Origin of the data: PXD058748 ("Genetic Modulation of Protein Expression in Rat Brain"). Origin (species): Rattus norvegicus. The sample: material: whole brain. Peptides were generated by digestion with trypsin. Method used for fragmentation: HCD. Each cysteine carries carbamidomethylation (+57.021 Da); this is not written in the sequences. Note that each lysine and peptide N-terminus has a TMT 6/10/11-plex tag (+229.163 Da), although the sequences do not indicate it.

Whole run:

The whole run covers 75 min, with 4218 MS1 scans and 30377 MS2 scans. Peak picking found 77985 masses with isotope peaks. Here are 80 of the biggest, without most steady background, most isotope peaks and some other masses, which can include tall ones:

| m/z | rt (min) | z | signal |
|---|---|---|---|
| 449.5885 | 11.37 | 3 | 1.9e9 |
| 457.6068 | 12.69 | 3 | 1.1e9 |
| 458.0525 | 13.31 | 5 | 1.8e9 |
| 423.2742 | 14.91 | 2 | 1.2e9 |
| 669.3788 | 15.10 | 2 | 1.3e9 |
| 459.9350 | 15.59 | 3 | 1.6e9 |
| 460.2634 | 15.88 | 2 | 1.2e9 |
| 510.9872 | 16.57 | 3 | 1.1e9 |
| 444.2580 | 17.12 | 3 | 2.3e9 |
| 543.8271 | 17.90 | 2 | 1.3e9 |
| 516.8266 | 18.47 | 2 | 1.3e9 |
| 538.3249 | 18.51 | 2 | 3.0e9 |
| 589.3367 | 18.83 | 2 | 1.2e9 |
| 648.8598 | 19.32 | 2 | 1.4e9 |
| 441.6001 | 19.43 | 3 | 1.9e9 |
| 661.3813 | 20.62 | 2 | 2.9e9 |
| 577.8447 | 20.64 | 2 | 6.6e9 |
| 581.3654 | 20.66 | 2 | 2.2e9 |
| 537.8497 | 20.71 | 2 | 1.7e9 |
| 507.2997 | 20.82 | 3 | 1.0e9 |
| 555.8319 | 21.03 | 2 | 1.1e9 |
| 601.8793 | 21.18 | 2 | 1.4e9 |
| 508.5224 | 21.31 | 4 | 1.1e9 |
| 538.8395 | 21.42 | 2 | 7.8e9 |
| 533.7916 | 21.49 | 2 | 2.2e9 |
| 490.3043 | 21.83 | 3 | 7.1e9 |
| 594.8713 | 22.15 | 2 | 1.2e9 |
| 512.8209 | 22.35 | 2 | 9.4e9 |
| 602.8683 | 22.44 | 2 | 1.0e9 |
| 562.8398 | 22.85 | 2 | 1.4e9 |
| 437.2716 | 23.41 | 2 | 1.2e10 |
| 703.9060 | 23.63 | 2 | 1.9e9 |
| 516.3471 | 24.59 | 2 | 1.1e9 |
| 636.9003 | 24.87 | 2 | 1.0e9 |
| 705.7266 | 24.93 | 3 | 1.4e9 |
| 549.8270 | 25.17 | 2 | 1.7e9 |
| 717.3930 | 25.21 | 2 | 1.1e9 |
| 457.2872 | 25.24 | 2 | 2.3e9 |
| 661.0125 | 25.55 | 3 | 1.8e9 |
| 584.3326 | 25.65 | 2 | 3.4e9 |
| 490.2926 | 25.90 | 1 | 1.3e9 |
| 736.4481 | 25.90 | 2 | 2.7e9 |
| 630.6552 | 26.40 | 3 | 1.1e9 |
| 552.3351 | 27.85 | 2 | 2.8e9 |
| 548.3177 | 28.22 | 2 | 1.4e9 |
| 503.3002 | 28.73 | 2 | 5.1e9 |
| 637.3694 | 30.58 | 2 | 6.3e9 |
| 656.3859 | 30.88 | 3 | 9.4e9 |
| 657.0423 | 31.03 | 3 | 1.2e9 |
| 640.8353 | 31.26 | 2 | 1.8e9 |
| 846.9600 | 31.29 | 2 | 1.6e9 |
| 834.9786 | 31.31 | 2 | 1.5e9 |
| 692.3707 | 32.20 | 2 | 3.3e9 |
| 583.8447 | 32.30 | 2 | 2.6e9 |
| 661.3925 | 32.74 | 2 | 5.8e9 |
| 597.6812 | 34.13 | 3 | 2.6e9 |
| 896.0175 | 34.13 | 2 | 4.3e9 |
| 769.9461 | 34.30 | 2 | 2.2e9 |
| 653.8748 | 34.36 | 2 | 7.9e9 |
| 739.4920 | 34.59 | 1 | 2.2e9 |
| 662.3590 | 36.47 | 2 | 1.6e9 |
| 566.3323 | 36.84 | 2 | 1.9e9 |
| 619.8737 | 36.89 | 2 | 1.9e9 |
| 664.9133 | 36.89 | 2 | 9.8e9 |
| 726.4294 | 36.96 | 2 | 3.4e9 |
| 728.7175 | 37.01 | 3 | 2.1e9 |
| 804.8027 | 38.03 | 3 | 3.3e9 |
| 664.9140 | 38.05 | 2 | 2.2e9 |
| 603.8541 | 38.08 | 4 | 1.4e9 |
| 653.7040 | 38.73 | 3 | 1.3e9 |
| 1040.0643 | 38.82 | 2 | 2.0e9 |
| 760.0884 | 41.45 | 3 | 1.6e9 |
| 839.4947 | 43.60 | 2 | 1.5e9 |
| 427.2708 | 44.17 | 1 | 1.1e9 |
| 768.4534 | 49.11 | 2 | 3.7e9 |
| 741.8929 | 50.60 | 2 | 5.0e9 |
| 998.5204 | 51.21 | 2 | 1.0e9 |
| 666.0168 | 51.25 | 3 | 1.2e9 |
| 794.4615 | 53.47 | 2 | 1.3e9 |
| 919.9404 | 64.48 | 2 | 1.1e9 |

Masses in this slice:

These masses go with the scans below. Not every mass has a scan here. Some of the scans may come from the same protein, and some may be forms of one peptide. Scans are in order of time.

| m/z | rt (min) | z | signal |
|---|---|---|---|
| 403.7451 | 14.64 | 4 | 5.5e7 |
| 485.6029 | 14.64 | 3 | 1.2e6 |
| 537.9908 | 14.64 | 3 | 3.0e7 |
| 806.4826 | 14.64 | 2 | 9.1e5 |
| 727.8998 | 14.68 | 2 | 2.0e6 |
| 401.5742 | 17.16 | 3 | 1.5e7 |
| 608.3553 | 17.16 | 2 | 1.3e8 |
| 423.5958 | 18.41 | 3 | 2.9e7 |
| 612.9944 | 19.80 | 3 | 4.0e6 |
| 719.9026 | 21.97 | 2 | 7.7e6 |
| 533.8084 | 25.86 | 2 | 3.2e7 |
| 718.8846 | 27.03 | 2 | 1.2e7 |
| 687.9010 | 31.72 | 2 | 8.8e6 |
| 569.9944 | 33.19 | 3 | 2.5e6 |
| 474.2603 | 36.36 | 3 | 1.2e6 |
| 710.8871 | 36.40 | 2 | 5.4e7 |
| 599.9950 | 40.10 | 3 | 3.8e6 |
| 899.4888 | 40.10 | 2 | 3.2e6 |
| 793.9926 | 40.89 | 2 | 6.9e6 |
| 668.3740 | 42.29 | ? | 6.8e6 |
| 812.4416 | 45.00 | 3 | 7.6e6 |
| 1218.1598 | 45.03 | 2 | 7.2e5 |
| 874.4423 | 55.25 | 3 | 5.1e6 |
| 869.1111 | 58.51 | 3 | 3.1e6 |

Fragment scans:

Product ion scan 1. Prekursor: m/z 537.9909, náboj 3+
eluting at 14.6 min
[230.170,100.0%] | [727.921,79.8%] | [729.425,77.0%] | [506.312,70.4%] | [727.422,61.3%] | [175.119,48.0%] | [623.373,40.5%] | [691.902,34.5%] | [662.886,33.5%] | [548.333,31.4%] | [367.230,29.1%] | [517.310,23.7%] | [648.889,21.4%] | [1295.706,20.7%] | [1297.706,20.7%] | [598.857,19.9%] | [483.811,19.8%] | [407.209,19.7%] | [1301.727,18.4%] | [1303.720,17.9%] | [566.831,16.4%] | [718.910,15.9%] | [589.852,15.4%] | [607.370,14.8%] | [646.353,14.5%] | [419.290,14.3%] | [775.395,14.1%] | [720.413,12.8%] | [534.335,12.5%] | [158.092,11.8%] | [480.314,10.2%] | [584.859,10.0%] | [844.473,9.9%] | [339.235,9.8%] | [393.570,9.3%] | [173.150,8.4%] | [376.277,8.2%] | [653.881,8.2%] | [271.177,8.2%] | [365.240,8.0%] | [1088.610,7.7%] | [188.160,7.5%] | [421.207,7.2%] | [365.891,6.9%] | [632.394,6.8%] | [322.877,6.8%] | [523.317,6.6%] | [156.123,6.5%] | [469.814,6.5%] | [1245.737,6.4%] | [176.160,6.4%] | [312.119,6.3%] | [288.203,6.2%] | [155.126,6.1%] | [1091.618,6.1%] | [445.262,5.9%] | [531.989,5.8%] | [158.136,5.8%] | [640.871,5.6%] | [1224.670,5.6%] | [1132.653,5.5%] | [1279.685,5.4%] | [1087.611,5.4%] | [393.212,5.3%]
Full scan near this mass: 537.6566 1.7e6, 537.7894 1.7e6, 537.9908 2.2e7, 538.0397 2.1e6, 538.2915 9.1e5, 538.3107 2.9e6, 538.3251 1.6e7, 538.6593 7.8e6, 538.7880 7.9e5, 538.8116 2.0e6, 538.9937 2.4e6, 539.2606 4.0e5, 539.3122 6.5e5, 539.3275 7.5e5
Assignments: 175.119 (y1 +R); 288.203 (y2 +L); 517.310 (y4 +TQ); 646.353 (y5 +E); 775.395 (y6 +E); 1132.653 (y7 +K); 566.831 (y7 2+); 1245.737 (y8 +L); 623.373 (y8 2+); 367.230 (b1 +H); 480.314 (b2 +L); 419.290 (b3 2+ +K); 483.811 (b4 2+ +E); 548.333 (b5 2+ +E); 598.857 (b6 2+ +T); 662.886 (b7 2+ +Q); 158.092 (y1-NH3); 271.177 (y2-NH3); 589.852 (b6-H2O 2+); 653.881 (b7-H2O 2+); 339.235 (a1); 531.989 (prec-H2O 3+); 230.170 (intact tag)
Potential peptides: {"HLKEETQLR": "99%"}

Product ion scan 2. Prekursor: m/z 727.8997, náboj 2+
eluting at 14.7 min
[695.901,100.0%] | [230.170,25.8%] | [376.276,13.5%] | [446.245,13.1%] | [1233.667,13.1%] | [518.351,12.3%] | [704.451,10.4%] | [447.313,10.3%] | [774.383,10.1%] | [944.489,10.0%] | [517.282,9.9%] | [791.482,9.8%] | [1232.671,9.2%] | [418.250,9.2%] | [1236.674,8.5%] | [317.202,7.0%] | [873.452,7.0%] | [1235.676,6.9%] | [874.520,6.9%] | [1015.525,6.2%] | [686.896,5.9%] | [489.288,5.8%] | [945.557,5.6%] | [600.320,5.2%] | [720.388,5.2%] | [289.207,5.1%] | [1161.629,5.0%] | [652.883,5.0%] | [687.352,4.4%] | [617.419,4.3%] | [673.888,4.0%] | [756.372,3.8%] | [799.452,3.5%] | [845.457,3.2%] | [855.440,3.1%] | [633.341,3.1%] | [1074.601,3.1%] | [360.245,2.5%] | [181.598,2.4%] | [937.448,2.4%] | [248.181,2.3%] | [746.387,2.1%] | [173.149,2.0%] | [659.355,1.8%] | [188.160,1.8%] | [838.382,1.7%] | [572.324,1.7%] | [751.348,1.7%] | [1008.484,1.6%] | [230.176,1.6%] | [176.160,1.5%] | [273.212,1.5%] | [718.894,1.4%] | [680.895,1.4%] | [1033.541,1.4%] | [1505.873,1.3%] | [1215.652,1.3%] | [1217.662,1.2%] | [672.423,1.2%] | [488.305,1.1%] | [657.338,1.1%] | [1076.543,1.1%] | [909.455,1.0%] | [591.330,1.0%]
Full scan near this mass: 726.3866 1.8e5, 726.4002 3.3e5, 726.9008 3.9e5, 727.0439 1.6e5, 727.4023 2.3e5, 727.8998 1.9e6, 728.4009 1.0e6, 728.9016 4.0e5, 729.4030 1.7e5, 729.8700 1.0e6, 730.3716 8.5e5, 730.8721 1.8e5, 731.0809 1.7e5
Assignments: 376.276 (y1 +K); 447.313 (y2 +A); 518.351 (y3 +A); 617.419 (y4 +V); 704.451 (y5 +S); 791.482 (y6 +S); 317.202 (b1 +S); 446.245 (b2 +E); 517.282 (b3 +A); 751.348 (b5 +M(+15.99)S); 838.382 (b6 +S); 937.448 (b7 +V); 1008.484 (b8 +A); 874.520 (y7-CH4SO); 945.557 (y8-CH4SO); 1074.601 (y9-CH4SO); 600.320 (b4-CH4SO); 687.352 (b5-CH4SO); 774.383 (b6-CH4SO); 873.452 (b7-CH4SO); 944.489 (b8-CH4SO); 1015.525 (b9-CH4SO); 289.207 (a1); 418.250 (a2); 489.288 (a3); 909.455 (a7); 695.901 (prec-CH4SO 2+); 718.894 (prec-H2O 2+); 230.170 (intact tag)
Potential peptides: {"SEAM(+15.99)SSVAAK": "99%"}

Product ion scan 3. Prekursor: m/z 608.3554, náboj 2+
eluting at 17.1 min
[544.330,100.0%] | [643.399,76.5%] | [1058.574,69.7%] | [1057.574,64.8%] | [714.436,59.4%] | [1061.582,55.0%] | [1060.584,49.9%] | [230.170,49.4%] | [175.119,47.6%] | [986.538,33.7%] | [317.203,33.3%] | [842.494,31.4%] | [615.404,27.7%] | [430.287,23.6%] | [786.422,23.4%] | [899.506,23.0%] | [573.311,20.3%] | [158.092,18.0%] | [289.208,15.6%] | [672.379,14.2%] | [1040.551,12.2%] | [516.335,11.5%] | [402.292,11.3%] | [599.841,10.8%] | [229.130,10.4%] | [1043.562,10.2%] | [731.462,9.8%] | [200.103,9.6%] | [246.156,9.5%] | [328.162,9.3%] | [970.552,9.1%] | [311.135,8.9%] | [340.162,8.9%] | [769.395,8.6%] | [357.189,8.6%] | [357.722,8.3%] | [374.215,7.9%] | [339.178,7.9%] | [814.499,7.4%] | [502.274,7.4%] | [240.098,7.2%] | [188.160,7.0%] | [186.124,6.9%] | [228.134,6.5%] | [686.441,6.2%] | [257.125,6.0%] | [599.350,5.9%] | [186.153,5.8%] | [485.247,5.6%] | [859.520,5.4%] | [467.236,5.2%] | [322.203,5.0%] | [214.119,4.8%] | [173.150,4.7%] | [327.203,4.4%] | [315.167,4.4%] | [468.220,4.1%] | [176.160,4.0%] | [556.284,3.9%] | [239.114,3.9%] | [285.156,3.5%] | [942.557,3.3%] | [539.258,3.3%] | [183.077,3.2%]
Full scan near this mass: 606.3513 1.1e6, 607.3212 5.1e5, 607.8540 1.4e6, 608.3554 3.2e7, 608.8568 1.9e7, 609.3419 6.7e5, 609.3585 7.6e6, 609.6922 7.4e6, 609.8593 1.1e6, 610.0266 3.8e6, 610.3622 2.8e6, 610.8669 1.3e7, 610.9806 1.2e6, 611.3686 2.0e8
Assignments: 175.119 (y1 +R); 246.156 (y2 +A); 374.215 (y3 +Q); 502.274 (y4 +Q); 573.311 (y5 +A); 672.379 (y6 +V); 786.422 (y7 +N); 899.506 (y8 +L); 317.203 (b1 +S); 430.287 (b2 +L); 544.330 (b3 +N); 643.399 (b4 +V); 714.436 (b5 +A); 842.494 (b6 +Q); 970.552 (b7 +Q); 158.092 (y1-NH3); 229.130 (y2-NH3); 357.189 (y3-NH3); 485.247 (y4-NH3); 556.284 (y5-NH3); 769.395 (y7-NH3); 289.208 (a1); 402.292 (a2); 516.335 (a3); 615.404 (a4); 686.441 (a5); 814.499 (a6); 942.557 (a7); 599.350 (prec-H2O 2+); 599.841 (prec-NH3 2+); 186.124 (internal NV-CO); 200.103 (internal AQ); 214.119 (internal NV); 228.134 (internal LN); 257.125 (internal QQ); 285.156 (internal NVA); 327.203 (internal LNV); 328.162 (internal AQQ); 230.170 (intact tag)
Potential peptides: {"SLNVAQQAR": "99%"}

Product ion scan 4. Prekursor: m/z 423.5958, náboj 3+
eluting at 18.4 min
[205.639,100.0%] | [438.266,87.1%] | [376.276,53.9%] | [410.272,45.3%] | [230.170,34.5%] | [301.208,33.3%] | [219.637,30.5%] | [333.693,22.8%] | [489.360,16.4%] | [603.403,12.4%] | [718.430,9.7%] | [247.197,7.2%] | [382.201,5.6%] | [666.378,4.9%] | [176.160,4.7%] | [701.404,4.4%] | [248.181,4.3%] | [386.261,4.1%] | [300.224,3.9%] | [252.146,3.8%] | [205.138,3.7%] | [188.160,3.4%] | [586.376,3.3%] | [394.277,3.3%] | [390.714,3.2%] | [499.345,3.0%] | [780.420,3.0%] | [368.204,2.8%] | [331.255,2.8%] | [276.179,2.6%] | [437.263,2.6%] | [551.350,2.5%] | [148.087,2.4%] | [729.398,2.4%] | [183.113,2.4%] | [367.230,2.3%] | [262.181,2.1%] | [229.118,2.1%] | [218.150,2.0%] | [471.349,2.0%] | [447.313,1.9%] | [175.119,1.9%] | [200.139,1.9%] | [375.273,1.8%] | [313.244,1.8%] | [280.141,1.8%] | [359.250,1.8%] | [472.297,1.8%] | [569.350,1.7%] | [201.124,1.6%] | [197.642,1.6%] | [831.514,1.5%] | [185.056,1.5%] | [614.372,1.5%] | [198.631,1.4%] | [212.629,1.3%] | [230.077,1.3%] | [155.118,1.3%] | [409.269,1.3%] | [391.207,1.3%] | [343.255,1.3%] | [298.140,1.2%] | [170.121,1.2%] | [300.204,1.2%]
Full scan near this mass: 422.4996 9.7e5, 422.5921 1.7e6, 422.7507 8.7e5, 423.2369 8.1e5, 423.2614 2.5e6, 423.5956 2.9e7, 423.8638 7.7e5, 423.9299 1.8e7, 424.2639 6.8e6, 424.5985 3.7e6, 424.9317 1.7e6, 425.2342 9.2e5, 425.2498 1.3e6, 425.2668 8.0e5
Assignments: 376.276 (y1 +K); 489.360 (y2 +L); 603.403 (y3 +N); 718.430 (y4 +D); 831.514 (y5 +L); 301.208 (b1 +A); 438.266 (b2 +H); 219.637 (b2 2+); 551.350 (b3 +L); 276.179 (b3 2+); 666.378 (b4 +D); 333.693 (b4 2+); 780.420 (b5 +N); 390.714 (b5 2+); 359.250 (y1-NH3); 471.349 (y2-H2O); 586.376 (y3-NH3); 701.404 (y4-NH3); 382.201 (b5-NH3 2+); 410.272 (a2); 201.124 (internal LD-CO); 229.118 (internal LD); 230.077 (internal DN); 230.170 (intact tag)
Potential peptides: {"AHLDNLK": "99%"}

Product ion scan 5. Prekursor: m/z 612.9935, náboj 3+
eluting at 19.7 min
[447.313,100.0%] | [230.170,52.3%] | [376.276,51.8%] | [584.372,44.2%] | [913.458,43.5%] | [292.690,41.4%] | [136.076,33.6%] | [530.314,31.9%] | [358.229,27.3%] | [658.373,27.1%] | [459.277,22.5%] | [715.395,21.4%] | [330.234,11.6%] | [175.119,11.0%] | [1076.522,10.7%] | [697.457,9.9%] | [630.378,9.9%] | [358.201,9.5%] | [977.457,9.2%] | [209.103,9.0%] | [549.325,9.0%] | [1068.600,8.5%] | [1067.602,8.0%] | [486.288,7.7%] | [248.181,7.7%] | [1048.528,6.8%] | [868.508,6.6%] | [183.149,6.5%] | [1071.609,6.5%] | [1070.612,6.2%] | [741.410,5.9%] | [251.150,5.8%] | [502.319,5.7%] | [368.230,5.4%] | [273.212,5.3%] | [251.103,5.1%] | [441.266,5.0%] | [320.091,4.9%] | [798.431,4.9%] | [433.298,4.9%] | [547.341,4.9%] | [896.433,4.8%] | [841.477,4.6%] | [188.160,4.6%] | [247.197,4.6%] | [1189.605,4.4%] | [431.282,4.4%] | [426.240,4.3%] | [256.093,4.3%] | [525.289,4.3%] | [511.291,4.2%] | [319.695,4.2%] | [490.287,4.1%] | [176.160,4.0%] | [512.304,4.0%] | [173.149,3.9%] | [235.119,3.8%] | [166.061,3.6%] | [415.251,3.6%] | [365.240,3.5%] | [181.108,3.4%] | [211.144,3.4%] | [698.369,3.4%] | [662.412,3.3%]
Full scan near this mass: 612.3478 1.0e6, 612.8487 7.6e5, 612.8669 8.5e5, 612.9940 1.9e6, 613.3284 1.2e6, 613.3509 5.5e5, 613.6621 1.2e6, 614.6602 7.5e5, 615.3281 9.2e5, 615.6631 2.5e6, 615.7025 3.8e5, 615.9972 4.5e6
Assignments: 376.276 (y1 +K); 447.313 (y2 +A); 584.372 (y3 +H); 292.690 (y3 2+); 697.457 (y4 +L); 358.229 (b1 +Q); 459.277 (b2 +T); 530.314 (b3 +A); 658.373 (b4 +Q); 715.395 (b5 +G); 977.457 (b7 +M(+15.99)D); 441.266 (b2-H2O); 512.304 (b3-H2O); 698.369 (b5-NH3); 798.431 (b6-CH4SO); 913.458 (b7-CH4SO); 1076.522 (b8-CH4SO); 1189.605 (b9-CH4SO); 330.234 (a1); 431.282 (a2); 502.319 (a3); 630.378 (a4); 181.108 (internal HA-CO); 209.103 (internal HA); 251.150 (internal LH); 320.091 (internal GM(+15.99)D); 136.076 (Y immonium); 230.170 (intact tag)
Potential peptides: {"QTAQGM(+15.99)DYLHAK": "99%"}

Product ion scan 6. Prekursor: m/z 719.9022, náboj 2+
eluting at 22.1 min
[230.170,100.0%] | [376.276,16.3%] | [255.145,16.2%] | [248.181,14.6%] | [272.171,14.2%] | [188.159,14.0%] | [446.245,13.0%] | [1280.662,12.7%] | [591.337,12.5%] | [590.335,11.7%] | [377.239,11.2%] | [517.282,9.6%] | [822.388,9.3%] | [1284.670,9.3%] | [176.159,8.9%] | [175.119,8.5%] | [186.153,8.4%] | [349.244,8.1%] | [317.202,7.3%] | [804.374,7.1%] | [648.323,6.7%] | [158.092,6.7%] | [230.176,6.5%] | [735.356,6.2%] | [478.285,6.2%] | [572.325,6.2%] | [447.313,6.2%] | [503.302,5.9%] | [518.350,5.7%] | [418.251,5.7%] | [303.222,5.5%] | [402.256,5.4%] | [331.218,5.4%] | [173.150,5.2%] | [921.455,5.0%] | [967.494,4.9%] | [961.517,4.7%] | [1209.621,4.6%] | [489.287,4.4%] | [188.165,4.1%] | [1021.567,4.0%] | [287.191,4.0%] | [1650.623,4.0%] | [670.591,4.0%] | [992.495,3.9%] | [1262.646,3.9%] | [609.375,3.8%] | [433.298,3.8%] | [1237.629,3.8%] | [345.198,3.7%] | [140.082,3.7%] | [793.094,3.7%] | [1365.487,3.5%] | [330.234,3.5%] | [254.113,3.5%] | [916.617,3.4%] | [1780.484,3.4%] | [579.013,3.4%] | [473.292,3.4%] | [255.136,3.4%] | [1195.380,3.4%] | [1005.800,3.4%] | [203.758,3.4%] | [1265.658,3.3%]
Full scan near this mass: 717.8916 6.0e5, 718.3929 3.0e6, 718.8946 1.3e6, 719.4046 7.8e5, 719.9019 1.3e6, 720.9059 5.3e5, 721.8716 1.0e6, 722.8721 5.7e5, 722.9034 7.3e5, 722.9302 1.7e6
Against scan 2, this peptide measures about 16.00 Da lighter. The peaks in common include scan 2's b1, b2, b3, y1, y2 and y3. Moved by the same mass: scan 2's b5 to 735.356, b6 to 822.388, b7 to 921.455, b8 to 992.495.
Assignments: 376.276 (y1 +K); 447.313 (y2 +A); 518.350 (y3 +A); 317.202 (b1 +S); 446.245 (b2 +E); 517.282 (b3 +A); 648.323 (b4 +M); 735.356 (b5 +S); 822.388 (b6 +S); 921.455 (b7 +V); 992.495 (b8 +A); 804.374 (b6-H2O); 418.251 (a2); 489.287 (a3); 230.170 (intact tag)
Potential peptides: {"SEAMSSVAAK": "99%"}

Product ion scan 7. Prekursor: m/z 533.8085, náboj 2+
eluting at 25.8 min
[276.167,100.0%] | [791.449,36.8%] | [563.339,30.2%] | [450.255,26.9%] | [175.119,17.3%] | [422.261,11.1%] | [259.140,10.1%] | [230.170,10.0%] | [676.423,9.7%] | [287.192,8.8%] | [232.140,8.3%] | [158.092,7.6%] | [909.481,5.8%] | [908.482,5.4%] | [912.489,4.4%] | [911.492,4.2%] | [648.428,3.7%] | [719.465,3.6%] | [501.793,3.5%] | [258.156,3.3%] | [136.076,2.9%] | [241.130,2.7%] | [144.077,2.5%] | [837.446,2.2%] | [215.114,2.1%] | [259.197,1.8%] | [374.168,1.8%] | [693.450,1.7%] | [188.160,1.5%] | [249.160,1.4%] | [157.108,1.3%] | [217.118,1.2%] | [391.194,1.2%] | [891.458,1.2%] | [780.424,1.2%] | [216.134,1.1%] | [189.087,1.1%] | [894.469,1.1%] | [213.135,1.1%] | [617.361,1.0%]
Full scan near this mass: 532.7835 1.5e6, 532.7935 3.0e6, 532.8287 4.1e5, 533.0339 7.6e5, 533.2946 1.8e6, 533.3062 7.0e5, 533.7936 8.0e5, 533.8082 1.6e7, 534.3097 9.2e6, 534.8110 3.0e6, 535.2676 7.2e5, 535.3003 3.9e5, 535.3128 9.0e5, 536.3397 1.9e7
Assignments: 175.119 (y1 +R); 276.167 (y2 +T); 391.194 (y3 +D); 617.361 (y5 +LI); 780.424 (y6 +Y); 287.192 (b1 +G); 450.255 (b2 +Y); 563.339 (b3 +L); 676.423 (b4 +I); 791.449 (b5 +D); 157.108 (y1-H2O); 158.092 (y1-NH3); 258.156 (y2-H2O); 259.140 (y2-NH3); 374.168 (y3-NH3); 259.197 (a1); 422.261 (a2); 648.428 (a4); 136.076 (Y immonium); 230.170 (intact tag)
Potential peptides: {"GYLIDTR": "99%"}

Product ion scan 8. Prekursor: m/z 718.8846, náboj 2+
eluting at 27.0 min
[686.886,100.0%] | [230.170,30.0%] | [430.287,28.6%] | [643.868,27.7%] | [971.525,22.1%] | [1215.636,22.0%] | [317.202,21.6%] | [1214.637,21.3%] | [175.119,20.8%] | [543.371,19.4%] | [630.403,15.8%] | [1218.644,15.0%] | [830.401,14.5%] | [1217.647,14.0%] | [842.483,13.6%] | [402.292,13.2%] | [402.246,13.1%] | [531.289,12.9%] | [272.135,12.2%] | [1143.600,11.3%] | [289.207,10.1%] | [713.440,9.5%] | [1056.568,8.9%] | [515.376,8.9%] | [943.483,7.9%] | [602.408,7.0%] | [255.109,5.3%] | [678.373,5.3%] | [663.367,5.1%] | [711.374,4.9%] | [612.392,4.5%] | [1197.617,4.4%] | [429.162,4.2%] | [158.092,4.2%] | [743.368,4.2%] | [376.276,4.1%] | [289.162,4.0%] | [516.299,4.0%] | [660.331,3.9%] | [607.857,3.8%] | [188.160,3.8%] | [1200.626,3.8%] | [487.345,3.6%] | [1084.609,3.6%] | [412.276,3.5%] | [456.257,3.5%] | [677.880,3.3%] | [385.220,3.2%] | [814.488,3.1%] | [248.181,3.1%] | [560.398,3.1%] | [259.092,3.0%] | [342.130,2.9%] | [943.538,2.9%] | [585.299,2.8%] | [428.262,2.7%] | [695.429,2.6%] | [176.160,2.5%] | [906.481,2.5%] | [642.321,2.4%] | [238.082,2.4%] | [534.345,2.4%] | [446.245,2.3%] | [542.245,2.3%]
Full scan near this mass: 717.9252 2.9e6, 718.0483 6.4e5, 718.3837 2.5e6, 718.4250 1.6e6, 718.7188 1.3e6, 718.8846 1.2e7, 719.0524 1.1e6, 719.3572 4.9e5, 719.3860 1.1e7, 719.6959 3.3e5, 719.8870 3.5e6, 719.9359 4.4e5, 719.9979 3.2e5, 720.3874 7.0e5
Assignments: 175.119 (y1 +R); 289.162 (y2 +N); 402.246 (y3 +I); 531.289 (y4 +E); 660.331 (y5 +E); 317.202 (b1 +S); 430.287 (b2 +L); 543.371 (b3 +I); 630.403 (b4 +S); 906.481 (b6 +M(+15.99)E); 158.092 (y1-NH3); 272.135 (y2-NH3); 385.220 (y3-NH3); 642.321 (y5-H2O); 743.368 (y6-CH4SO); 830.401 (y7-CH4SO); 943.483 (y8-CH4SO); 1056.568 (y9-CH4SO); 412.276 (b2-H2O); 612.392 (b4-H2O); 713.440 (b5-CH4SO); 842.483 (b6-CH4SO); 971.525 (b7-CH4SO); 1084.609 (b8-CH4SO); 289.207 (a1); 402.292 (a2); 515.376 (a3); 602.408 (a4); 686.886 (prec-CH4SO 2+); 230.170 (intact tag)
Potential peptides: {"SLISM(+15.99)EEINR": "99%"}

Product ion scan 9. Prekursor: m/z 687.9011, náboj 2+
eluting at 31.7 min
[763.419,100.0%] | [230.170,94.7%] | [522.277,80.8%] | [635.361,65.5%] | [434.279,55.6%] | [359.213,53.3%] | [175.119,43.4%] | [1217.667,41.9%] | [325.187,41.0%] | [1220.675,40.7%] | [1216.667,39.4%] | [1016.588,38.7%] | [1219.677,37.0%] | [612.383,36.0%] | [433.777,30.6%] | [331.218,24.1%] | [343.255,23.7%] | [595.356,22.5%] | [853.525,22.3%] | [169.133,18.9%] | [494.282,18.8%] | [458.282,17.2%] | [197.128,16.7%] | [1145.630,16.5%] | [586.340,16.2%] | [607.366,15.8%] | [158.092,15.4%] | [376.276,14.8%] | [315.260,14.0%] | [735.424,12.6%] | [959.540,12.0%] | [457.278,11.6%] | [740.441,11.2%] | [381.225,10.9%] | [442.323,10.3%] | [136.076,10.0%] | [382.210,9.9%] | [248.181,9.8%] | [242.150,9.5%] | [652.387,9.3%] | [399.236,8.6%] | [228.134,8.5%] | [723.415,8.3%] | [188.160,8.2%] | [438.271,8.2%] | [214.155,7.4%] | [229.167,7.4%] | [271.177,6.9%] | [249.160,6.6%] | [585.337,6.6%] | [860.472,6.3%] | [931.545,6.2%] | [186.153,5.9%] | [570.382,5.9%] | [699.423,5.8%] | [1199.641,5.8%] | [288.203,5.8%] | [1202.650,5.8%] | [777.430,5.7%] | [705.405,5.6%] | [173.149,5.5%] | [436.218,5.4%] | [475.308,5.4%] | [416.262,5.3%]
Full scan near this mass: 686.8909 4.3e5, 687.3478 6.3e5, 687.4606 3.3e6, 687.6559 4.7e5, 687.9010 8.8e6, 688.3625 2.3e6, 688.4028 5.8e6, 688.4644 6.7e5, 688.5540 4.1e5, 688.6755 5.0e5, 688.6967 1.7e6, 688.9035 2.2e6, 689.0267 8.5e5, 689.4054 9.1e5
Assignments: 175.119 (y1 +R); 288.203 (y2 +L); 416.262 (y3 +Q); 612.383 (y5 +PV); 740.441 (y6 +Q); 853.525 (y7 +I); 1016.588 (y8 +Y); 359.213 (b1 +E); 522.277 (b2 +Y); 635.361 (b3 +I); 763.419 (b4 +Q); 860.472 (b5 +P); 959.540 (b6 +V); 158.092 (y1-NH3); 271.177 (y2-NH3); 399.236 (y3-NH3); 595.356 (y5-NH3); 723.415 (y6-NH3); 331.218 (a1); 494.282 (a2); 607.366 (a3); 735.424 (a4); 931.545 (a6); 169.133 (internal PV-CO); 197.128 (internal PV); 214.155 (internal IQ-CO); 228.134 (internal VQ); 242.150 (internal IQ); 325.187 (internal QPV); 438.271 (internal IQPV); 136.076 (Y immonium); 230.170 (intact tag)
Potential peptides: {"EYIQPVQLR": "99%"}

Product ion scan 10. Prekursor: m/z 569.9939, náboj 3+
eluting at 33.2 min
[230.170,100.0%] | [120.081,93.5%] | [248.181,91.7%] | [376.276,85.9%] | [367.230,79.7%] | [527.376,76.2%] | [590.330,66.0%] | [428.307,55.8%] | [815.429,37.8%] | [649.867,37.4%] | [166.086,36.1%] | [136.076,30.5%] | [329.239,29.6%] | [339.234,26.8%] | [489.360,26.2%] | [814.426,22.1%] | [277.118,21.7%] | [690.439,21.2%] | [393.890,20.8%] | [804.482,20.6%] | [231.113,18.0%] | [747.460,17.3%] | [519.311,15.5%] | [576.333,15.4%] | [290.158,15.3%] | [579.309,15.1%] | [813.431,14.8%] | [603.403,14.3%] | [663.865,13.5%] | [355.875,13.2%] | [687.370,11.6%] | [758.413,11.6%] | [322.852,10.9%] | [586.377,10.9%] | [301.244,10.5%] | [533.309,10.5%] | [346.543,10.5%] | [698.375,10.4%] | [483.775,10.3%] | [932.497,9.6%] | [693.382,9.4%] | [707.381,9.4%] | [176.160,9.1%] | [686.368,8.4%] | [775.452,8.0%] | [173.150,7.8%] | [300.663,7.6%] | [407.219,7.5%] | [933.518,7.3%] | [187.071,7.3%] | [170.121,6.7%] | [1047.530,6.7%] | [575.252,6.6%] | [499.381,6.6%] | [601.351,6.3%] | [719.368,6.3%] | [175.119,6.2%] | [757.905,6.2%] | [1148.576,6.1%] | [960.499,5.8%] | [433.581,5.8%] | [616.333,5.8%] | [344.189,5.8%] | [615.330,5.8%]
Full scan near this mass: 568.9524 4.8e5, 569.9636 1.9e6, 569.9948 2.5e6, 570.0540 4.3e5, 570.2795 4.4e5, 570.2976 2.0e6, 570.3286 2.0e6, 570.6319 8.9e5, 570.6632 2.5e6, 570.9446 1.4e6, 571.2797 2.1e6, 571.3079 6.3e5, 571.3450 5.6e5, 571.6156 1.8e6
Assignments: 376.276 (y1 +K); 489.360 (y2 +L); 603.403 (y3 +N); 775.452 (y5 +GD); 329.239 (b1 +V); 428.307 (b2 +V); 527.376 (b3 +V); 690.439 (b4 +Y); 747.460 (b5 +G); 804.482 (b6 +G); 933.518 (b7 +E); 586.377 (y3-NH3); 301.244 (a1); 499.381 (a3); 136.076 (Y immonium); 230.170 (intact tag)
Potential peptides: {"VVVYGGEGDNLK": "99%"}

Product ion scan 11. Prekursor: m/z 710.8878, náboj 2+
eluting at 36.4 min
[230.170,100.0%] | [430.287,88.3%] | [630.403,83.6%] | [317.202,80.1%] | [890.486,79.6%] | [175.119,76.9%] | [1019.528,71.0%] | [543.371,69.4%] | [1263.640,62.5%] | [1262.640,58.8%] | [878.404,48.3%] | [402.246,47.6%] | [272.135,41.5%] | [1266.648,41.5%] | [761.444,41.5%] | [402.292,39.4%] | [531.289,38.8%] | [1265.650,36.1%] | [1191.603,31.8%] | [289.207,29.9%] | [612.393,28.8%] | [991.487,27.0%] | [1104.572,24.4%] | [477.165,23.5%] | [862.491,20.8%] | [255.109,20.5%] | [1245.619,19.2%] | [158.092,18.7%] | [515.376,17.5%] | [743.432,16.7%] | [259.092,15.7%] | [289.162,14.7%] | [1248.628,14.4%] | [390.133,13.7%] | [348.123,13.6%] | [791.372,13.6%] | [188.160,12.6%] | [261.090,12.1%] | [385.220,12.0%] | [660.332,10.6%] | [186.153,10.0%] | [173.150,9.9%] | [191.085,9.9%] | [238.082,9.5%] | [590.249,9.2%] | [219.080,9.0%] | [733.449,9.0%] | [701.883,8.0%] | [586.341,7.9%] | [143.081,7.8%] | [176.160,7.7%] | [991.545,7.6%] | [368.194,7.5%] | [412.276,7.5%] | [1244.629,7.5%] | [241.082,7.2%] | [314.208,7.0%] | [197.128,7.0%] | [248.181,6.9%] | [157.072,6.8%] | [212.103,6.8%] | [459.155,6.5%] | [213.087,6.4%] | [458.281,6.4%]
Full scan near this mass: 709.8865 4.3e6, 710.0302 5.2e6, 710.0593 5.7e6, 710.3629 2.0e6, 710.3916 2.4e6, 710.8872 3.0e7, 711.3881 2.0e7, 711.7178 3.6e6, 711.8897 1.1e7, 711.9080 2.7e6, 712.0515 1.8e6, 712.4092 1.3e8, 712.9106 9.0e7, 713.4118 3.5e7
Against scan 8, this peptide measures about 15.99 Da lighter. Shared peaks include scan 8's b2, b3, b4, y1, y2, y3, y4 and y5. Moved by the same mass: that scan's b6 to 890.486.
Assignments: 175.119 (y1 +R); 289.162 (y2 +N); 402.246 (y3 +I); 531.289 (y4 +E); 660.332 (y5 +E); 791.372 (y6 +M); 878.404 (y7 +S); 991.487 (y8 +I); 1104.572 (y9 +L); 317.202 (b1 +S); 430.287 (b2 +L); 543.371 (b3 +I); 630.403 (b4 +S); 761.444 (b5 +M); 890.486 (b6 +E); 1019.528 (b7 +E); 158.092 (y1-NH3); 272.135 (y2-NH3); 385.220 (y3-NH3); 412.276 (b2-H2O); 612.393 (b4-H2O); 743.432 (b5-H2O); 289.207 (a1); 402.292 (a2); 515.376 (a3); 733.449 (a5); 862.491 (a6); 701.883 (prec-H2O 2+); 191.085 (internal SM-CO); 219.080 (internal SM); 241.082 (internal EE-H2O); 259.092 (internal EE); 261.090 (internal ME); 314.208 (internal LIS); 348.123 (internal SME); 390.133 (internal MEE); 477.165 (internal SMEE); 230.170 (intact tag)
Potential peptides: {"SLISMEEINR": "99%"}

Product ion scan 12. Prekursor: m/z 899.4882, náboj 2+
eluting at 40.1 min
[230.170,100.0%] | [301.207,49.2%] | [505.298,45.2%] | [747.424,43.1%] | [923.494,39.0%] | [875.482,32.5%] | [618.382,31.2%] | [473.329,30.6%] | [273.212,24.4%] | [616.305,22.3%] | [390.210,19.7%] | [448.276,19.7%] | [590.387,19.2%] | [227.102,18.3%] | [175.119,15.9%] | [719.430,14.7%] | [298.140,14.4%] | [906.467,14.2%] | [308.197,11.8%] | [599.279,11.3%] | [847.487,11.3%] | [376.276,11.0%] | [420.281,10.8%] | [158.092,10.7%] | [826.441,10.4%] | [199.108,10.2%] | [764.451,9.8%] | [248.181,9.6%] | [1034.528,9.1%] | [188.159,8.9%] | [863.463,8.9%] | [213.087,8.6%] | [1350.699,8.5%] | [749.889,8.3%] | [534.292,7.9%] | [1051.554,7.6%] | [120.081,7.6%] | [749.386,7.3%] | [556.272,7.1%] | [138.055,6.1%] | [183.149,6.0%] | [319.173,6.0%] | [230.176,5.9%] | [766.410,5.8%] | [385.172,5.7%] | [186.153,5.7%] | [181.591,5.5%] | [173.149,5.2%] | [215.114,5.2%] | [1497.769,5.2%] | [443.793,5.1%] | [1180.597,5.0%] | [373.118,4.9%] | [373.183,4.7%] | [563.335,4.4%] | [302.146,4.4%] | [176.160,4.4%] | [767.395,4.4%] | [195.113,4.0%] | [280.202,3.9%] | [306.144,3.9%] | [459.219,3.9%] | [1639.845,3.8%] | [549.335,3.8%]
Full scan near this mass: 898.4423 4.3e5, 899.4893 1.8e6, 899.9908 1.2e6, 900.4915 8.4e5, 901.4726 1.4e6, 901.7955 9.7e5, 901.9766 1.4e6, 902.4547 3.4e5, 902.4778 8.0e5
Assignments: 175.119 (y1 +R); 319.173 (y3 +SG); 390.210 (y4 +A); 616.305 (y6 +PE); 826.441 (y8 +PL); 923.494 (y9 +P); 1051.554 (y10 +Q); 1180.597 (y11 +E); 1350.699 (y13 +GL); 1497.769 (y14 +F); 749.386 (y14 2+); 301.207 (b1 +A); 448.276 (b2 +F); 505.298 (b3 +G); 618.382 (b4 +L); 747.424 (b5 +E); 875.482 (b6 +Q); 158.092 (y1-NH3); 215.114 (y2-NH3); 302.146 (y3-NH3); 373.183 (y4-NH3); 599.279 (y6-NH3); 906.467 (y9-NH3); 1034.528 (y10-NH3); 273.212 (a1); 420.281 (a2); 590.387 (a4); 719.430 (a5); 847.487 (a6); 195.113 (internal PP); 199.108 (internal PE-CO); 227.102 (internal PE); 298.140 (internal PEA); 308.197 (internal PPL); 385.172 (internal PEAS); 534.292 (internal PPLPE); 120.081 (F immonium); 230.170 (intact tag); 749.889 (y14 2+ M+1)
Potential peptides: {"AFGLEQPPLPEASGR": "99%"}

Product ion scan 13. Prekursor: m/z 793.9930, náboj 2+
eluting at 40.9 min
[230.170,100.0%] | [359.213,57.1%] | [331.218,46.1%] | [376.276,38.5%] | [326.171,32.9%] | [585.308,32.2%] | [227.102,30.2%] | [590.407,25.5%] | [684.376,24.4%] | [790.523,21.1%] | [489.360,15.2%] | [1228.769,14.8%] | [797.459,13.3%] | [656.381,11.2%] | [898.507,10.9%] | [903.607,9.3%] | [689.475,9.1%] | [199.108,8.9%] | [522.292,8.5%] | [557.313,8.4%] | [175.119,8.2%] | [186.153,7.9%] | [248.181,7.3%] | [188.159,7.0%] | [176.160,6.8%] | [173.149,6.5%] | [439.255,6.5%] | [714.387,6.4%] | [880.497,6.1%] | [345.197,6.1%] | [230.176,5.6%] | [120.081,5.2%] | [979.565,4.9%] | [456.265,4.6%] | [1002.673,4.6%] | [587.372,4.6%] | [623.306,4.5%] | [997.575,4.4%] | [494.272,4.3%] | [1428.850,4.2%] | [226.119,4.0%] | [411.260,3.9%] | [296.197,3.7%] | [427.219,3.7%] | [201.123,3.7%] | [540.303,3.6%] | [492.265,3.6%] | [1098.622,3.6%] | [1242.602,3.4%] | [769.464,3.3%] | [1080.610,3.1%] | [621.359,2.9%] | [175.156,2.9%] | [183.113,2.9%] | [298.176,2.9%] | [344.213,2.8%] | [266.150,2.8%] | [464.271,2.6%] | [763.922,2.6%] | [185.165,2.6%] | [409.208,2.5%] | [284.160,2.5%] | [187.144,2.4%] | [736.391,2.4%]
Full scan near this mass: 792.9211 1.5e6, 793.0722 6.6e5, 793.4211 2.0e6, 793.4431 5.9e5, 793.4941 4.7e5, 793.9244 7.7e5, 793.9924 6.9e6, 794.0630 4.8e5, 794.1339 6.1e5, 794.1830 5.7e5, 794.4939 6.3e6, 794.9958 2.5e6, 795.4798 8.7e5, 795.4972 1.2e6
Assignments: 376.276 (y1 +K); 489.360 (y2 +L); 590.407 (y3 +T); 689.475 (y4 +V); 790.523 (y5 +T); 903.607 (y6 +I); 1002.673 (y7 +V); 1228.769 (y9 +PE); 359.213 (b1 +E); 456.265 (b2 +P); 585.308 (b3 +E); 684.376 (b4 +V); 797.459 (b5 +I); 898.507 (b6 +T); 997.575 (b7 +V); 1098.622 (b8 +T); 880.497 (b6-H2O); 979.565 (b7-H2O); 1080.610 (b8-H2O); 331.218 (a1); 557.313 (a3); 656.381 (a4); 769.464 (a5); 183.113 (internal TV-H2O); 199.108 (internal PE-CO); 201.123 (internal TV); 227.102 (internal PE); 326.171 (internal PEV); 439.255 (internal PEVI); 540.303 (internal PEVIT); 230.170 (intact tag)
Potential peptides: {"EPEVITVTLK": "99%"}

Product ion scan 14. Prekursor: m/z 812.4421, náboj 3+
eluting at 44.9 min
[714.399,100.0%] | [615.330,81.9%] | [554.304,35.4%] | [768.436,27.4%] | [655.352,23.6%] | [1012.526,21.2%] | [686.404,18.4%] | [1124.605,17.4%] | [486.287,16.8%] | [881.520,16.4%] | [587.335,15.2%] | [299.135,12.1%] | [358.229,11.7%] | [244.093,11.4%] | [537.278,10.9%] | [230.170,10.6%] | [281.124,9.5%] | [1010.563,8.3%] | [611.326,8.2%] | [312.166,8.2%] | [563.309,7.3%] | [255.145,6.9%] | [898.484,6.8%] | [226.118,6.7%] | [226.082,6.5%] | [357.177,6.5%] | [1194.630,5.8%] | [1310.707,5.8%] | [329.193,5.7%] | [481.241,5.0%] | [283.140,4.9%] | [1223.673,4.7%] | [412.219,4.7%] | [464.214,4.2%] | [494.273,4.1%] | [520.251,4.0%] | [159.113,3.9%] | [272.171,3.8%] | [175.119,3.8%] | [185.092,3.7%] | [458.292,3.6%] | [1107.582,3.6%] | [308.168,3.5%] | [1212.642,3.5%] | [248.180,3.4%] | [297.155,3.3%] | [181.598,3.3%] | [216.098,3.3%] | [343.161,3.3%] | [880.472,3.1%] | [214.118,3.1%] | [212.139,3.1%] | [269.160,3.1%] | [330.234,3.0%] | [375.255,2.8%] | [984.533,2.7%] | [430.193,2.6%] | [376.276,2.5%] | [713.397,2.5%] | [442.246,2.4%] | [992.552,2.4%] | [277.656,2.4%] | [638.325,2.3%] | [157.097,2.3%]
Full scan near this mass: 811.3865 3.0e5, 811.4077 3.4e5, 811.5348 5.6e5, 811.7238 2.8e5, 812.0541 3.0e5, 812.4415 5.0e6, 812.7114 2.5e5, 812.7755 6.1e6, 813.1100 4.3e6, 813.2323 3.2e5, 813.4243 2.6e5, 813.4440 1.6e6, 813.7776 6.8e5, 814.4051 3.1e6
Assignments: 175.119 (y1 +R); 272.171 (y2 +P); 329.193 (y3 +G); 554.304 (y5 +PQ); 277.656 (y5 2+); 655.352 (y6 +T); 768.436 (y7 +L); 881.520 (y8 +L); 1010.563 (y9 +E); 1124.605 (y10 +N); 1223.673 (y11 +V); 1310.707 (y12 +S); 358.229 (b1 +Q); 486.287 (b2 +Q); 615.330 (b3 +E); 714.399 (b4 +V); 898.484 (b6 +PS); 1012.526 (b7 +N); 1212.642 (b9 +LS); 255.145 (y2-NH3); 312.166 (y3-NH3); 537.278 (y5-NH3); 638.325 (y6-NH3); 992.552 (y9-H2O); 880.472 (b6-H2O); 1194.630 (b9-H2O); 330.234 (a1); 458.292 (a2); 587.335 (a3); 686.404 (a4); 984.533 (a7); 157.097 (internal PS-CO); 185.092 (internal PS); 214.118 (internal VN); 216.098 (internal NE-CO); 226.082 (internal NE-H2O); 226.118 (internal PQ); 244.093 (internal NE); 281.124 (internal PSN-H2O); 283.140 (internal PQG); 299.135 (internal PSN); 343.161 (internal VNE); 357.177 (internal QEV); 412.219 (internal PSNL); 430.193 (internal SVNE); 230.170 (intact tag)
Potential peptides: {"QQEVPSNLSVNELLTPQGPR": "99%"}

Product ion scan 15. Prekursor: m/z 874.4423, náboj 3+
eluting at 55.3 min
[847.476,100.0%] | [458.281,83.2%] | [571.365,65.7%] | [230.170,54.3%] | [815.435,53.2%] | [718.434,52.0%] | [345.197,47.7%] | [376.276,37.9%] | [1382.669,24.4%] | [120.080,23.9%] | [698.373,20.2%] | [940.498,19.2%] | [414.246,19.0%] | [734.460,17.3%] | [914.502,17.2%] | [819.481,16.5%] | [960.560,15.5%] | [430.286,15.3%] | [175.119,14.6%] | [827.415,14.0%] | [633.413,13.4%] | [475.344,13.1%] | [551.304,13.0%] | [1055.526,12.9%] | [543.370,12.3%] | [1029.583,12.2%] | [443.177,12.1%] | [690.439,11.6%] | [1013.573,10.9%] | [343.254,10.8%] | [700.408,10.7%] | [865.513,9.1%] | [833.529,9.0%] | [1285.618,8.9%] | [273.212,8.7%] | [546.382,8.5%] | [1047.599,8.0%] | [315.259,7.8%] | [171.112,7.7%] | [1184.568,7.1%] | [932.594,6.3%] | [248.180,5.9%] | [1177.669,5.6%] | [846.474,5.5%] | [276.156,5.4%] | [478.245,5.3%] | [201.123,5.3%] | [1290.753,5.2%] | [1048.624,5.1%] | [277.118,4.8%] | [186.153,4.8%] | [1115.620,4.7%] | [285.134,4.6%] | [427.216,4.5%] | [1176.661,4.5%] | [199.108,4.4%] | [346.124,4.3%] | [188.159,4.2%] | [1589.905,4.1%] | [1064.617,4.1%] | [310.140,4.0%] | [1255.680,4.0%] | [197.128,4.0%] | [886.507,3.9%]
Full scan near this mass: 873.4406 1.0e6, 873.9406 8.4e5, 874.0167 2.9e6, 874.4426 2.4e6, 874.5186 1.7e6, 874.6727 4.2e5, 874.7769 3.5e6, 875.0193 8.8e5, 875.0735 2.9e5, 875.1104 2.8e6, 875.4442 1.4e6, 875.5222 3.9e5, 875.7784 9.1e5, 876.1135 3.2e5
Assignments: 175.119 (y1 +R); 478.245 (y4 +GVM(+15.99)); 343.254 (b1 +L); 458.281 (b2 +D); 571.365 (b3 +L); 718.434 (b4 +F); 847.476 (b5 +E); 960.560 (b6 +I); 1047.599 (b7 +S); 414.246 (y4-CH4SO); 551.304 (y5-CH4SO); 698.373 (y6-CH4SO); 827.415 (y7-CH4SO); 940.498 (y8-CH4SO); 1055.526 (y9-CH4SO); 1184.568 (y10-CH4SO); 1285.618 (y11-CH4SO); 1382.669 (y12-CH4SO); 1029.583 (b7-H2O); 1255.680 (b9-NH3); 315.259 (a1); 430.286 (a2); 543.370 (a3); 690.439 (a4); 819.481 (a5); 171.112 (internal PT-CO); 199.108 (internal PT); 201.123 (internal IS); 277.118 (internal FE); 285.134 (internal FH); 346.124 (internal TED); 443.177 (internal PTED); 120.080 (F immonium); 230.170 (intact tag)
Potential peptides: {"LDLFEISQPTEDLEFHGVM(+15.99)R": "90%"}

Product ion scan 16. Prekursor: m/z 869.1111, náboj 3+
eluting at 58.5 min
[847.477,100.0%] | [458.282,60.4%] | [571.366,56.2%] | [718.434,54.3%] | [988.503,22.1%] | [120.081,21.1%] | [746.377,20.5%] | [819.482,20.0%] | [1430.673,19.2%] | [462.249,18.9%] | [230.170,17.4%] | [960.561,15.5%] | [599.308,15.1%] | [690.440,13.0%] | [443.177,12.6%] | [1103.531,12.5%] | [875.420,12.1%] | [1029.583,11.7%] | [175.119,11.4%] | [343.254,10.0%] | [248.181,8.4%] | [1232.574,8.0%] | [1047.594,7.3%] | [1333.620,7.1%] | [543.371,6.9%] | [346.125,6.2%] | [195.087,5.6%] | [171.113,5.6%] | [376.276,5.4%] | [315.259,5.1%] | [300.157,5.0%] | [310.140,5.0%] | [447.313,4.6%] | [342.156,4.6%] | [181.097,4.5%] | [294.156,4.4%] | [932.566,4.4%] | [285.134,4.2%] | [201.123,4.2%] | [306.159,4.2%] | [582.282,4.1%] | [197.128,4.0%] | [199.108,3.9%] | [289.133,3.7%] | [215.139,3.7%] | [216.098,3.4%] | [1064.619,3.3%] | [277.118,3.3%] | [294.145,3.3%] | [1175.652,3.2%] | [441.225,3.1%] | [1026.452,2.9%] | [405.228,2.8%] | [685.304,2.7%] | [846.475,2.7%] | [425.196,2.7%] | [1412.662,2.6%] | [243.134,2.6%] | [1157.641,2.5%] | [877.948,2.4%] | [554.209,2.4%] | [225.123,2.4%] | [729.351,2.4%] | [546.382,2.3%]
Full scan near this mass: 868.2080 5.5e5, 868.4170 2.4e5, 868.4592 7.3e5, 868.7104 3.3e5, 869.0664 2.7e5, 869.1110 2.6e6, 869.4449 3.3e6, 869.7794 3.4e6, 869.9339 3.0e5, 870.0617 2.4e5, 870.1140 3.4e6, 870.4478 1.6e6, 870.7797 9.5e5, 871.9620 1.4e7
Against scan 15, this peptide measures about 15.99 Da lighter. Shared peaks include that scan's b1, b2, b3, b4, b5, b6, b7 and y1. Moved by the same mass: that scan's y4 to 462.249.
Assignments: 175.119 (y1 +R); 306.159 (y2 +M); 405.228 (y3 +V); 462.249 (y4 +G); 599.308 (y5 +H); 300.157 (y5 2+); 746.377 (y6 +F); 875.420 (y7 +E); 988.503 (y8 +L); 1103.531 (y9 +D); 1232.574 (y10 +E); 1333.620 (y11 +T); 1430.673 (y12 +P); 343.254 (b1 +L); 458.282 (b2 +D); 571.366 (b3 +L); 718.434 (b4 +F); 847.477 (b5 +E); 960.561 (b6 +I); 1047.594 (b7 +S); 1175.652 (b8 +Q); 289.133 (y2-NH3); 582.282 (y5-NH3); 729.351 (y6-NH3); 1412.662 (y12-H2O); 1029.583 (b7-H2O); 1157.641 (b8-H2O); 315.259 (a1); 543.371 (a3); 690.440 (a4); 819.482 (a5); 932.566 (a6); 171.113 (internal PT-CO); 181.097 (internal PT-H2O); 195.087 (internal HG); 199.108 (internal PT); 201.123 (internal IS); 215.139 (internal EI-CO); 216.098 (internal SQ); 225.123 (internal EI-H2O); 243.134 (internal EI); 277.118 (internal FE); 285.134 (internal FH); 294.156 (internal HGV); 342.156 (internal FHG); 346.125 (internal TED); 425.196 (internal HGVM); 441.225 (internal FHGV); 443.177 (internal PTED); 685.304 (internal PTEDLE); 120.081 (F immonium); 230.170 (intact tag)
Potential peptides: {"LDLFEISQPTEDLEFHGVMR": "99%"}

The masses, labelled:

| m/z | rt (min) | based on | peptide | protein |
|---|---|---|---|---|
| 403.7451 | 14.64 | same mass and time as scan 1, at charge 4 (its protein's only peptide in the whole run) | HLKEETQLR | Rufy3 (rests on one peptide) |
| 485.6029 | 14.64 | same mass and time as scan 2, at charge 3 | SEAM(+15.99)SSVAAK | Nsmf |
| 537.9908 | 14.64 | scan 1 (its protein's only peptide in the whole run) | HLKEETQLR | Rufy3 (rests on one peptide) |
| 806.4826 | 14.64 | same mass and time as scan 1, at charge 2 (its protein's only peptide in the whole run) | HLKEETQLR | Rufy3 (rests on one peptide) |
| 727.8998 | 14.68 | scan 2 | SEAM(+15.99)SSVAAK | Nsmf |
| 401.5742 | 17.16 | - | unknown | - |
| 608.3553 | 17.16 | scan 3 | SLNVAQQAR | Mtmr9 |
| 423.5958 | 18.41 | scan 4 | AHLDNLK | Lpin1 |
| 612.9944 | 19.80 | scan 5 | QTAQGM(+15.99)DYLHAK | Araf (or a close relative) |
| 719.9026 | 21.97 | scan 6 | SEAMSSVAAK | Nsmf |
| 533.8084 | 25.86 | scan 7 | GYLIDTR | Mtmr9 |
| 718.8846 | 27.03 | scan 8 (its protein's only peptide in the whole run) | SLISM(+15.99)EEINR | Tsnax (rests on one peptide) |
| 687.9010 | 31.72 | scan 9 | EYIQPVQLR | Sos1 |
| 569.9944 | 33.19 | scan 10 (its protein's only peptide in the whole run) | VVVYGGEGDNLK | Hectd3 (rests on one peptide) |
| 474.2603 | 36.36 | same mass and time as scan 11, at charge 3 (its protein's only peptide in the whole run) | SLISMEEINR | Tsnax (rests on one peptide) |
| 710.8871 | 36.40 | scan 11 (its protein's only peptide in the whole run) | SLISMEEINR | Tsnax (rests on one peptide) |
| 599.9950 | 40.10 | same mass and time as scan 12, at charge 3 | AFGLEQPPLPEASGR | Nsmf |
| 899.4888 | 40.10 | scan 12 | AFGLEQPPLPEASGR | Nsmf |
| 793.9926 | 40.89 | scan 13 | EPEVITVTLK | Afdn |
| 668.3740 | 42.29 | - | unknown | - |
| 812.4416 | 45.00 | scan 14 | QQEVPSNLSVNELLTPQGPR | a variant or close relative of Araf |
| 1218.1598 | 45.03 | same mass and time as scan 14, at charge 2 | QQEVPSNLSVNELLTPQGPR | a variant or close relative of Araf |
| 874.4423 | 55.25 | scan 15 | LDLFEISQPTEDLEFHGVM(+15.99)R | Afdn |
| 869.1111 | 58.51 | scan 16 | LDLFEISQPTEDLEFHGVMR | Afdn |

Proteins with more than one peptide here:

- Scans 2, 6 and 12: 2 peptides of NMDA receptor synaptonuclear signaling and neuronal migration factor (Nsmf, Q9EPI6). These scans cover residues 13-22 and 183-197 of its 532 residues.
- Scans 3 and 7: 2 peptides of Myotubularin-related protein 9 (Mtmr9, A6K6G4). These scans cover residues 231-246 of its 549 residues.
- Scans 5 and 14: 2 peptides of Serine/threonine-protein kinase A-Raf (Araf, P14056) or of its close relatives.
- Scans 13, 15 and 16: 2 peptides of Afadin (Afdn, O35889). These scans cover residues 25-44 and 1011-1020 of its 1829 residues.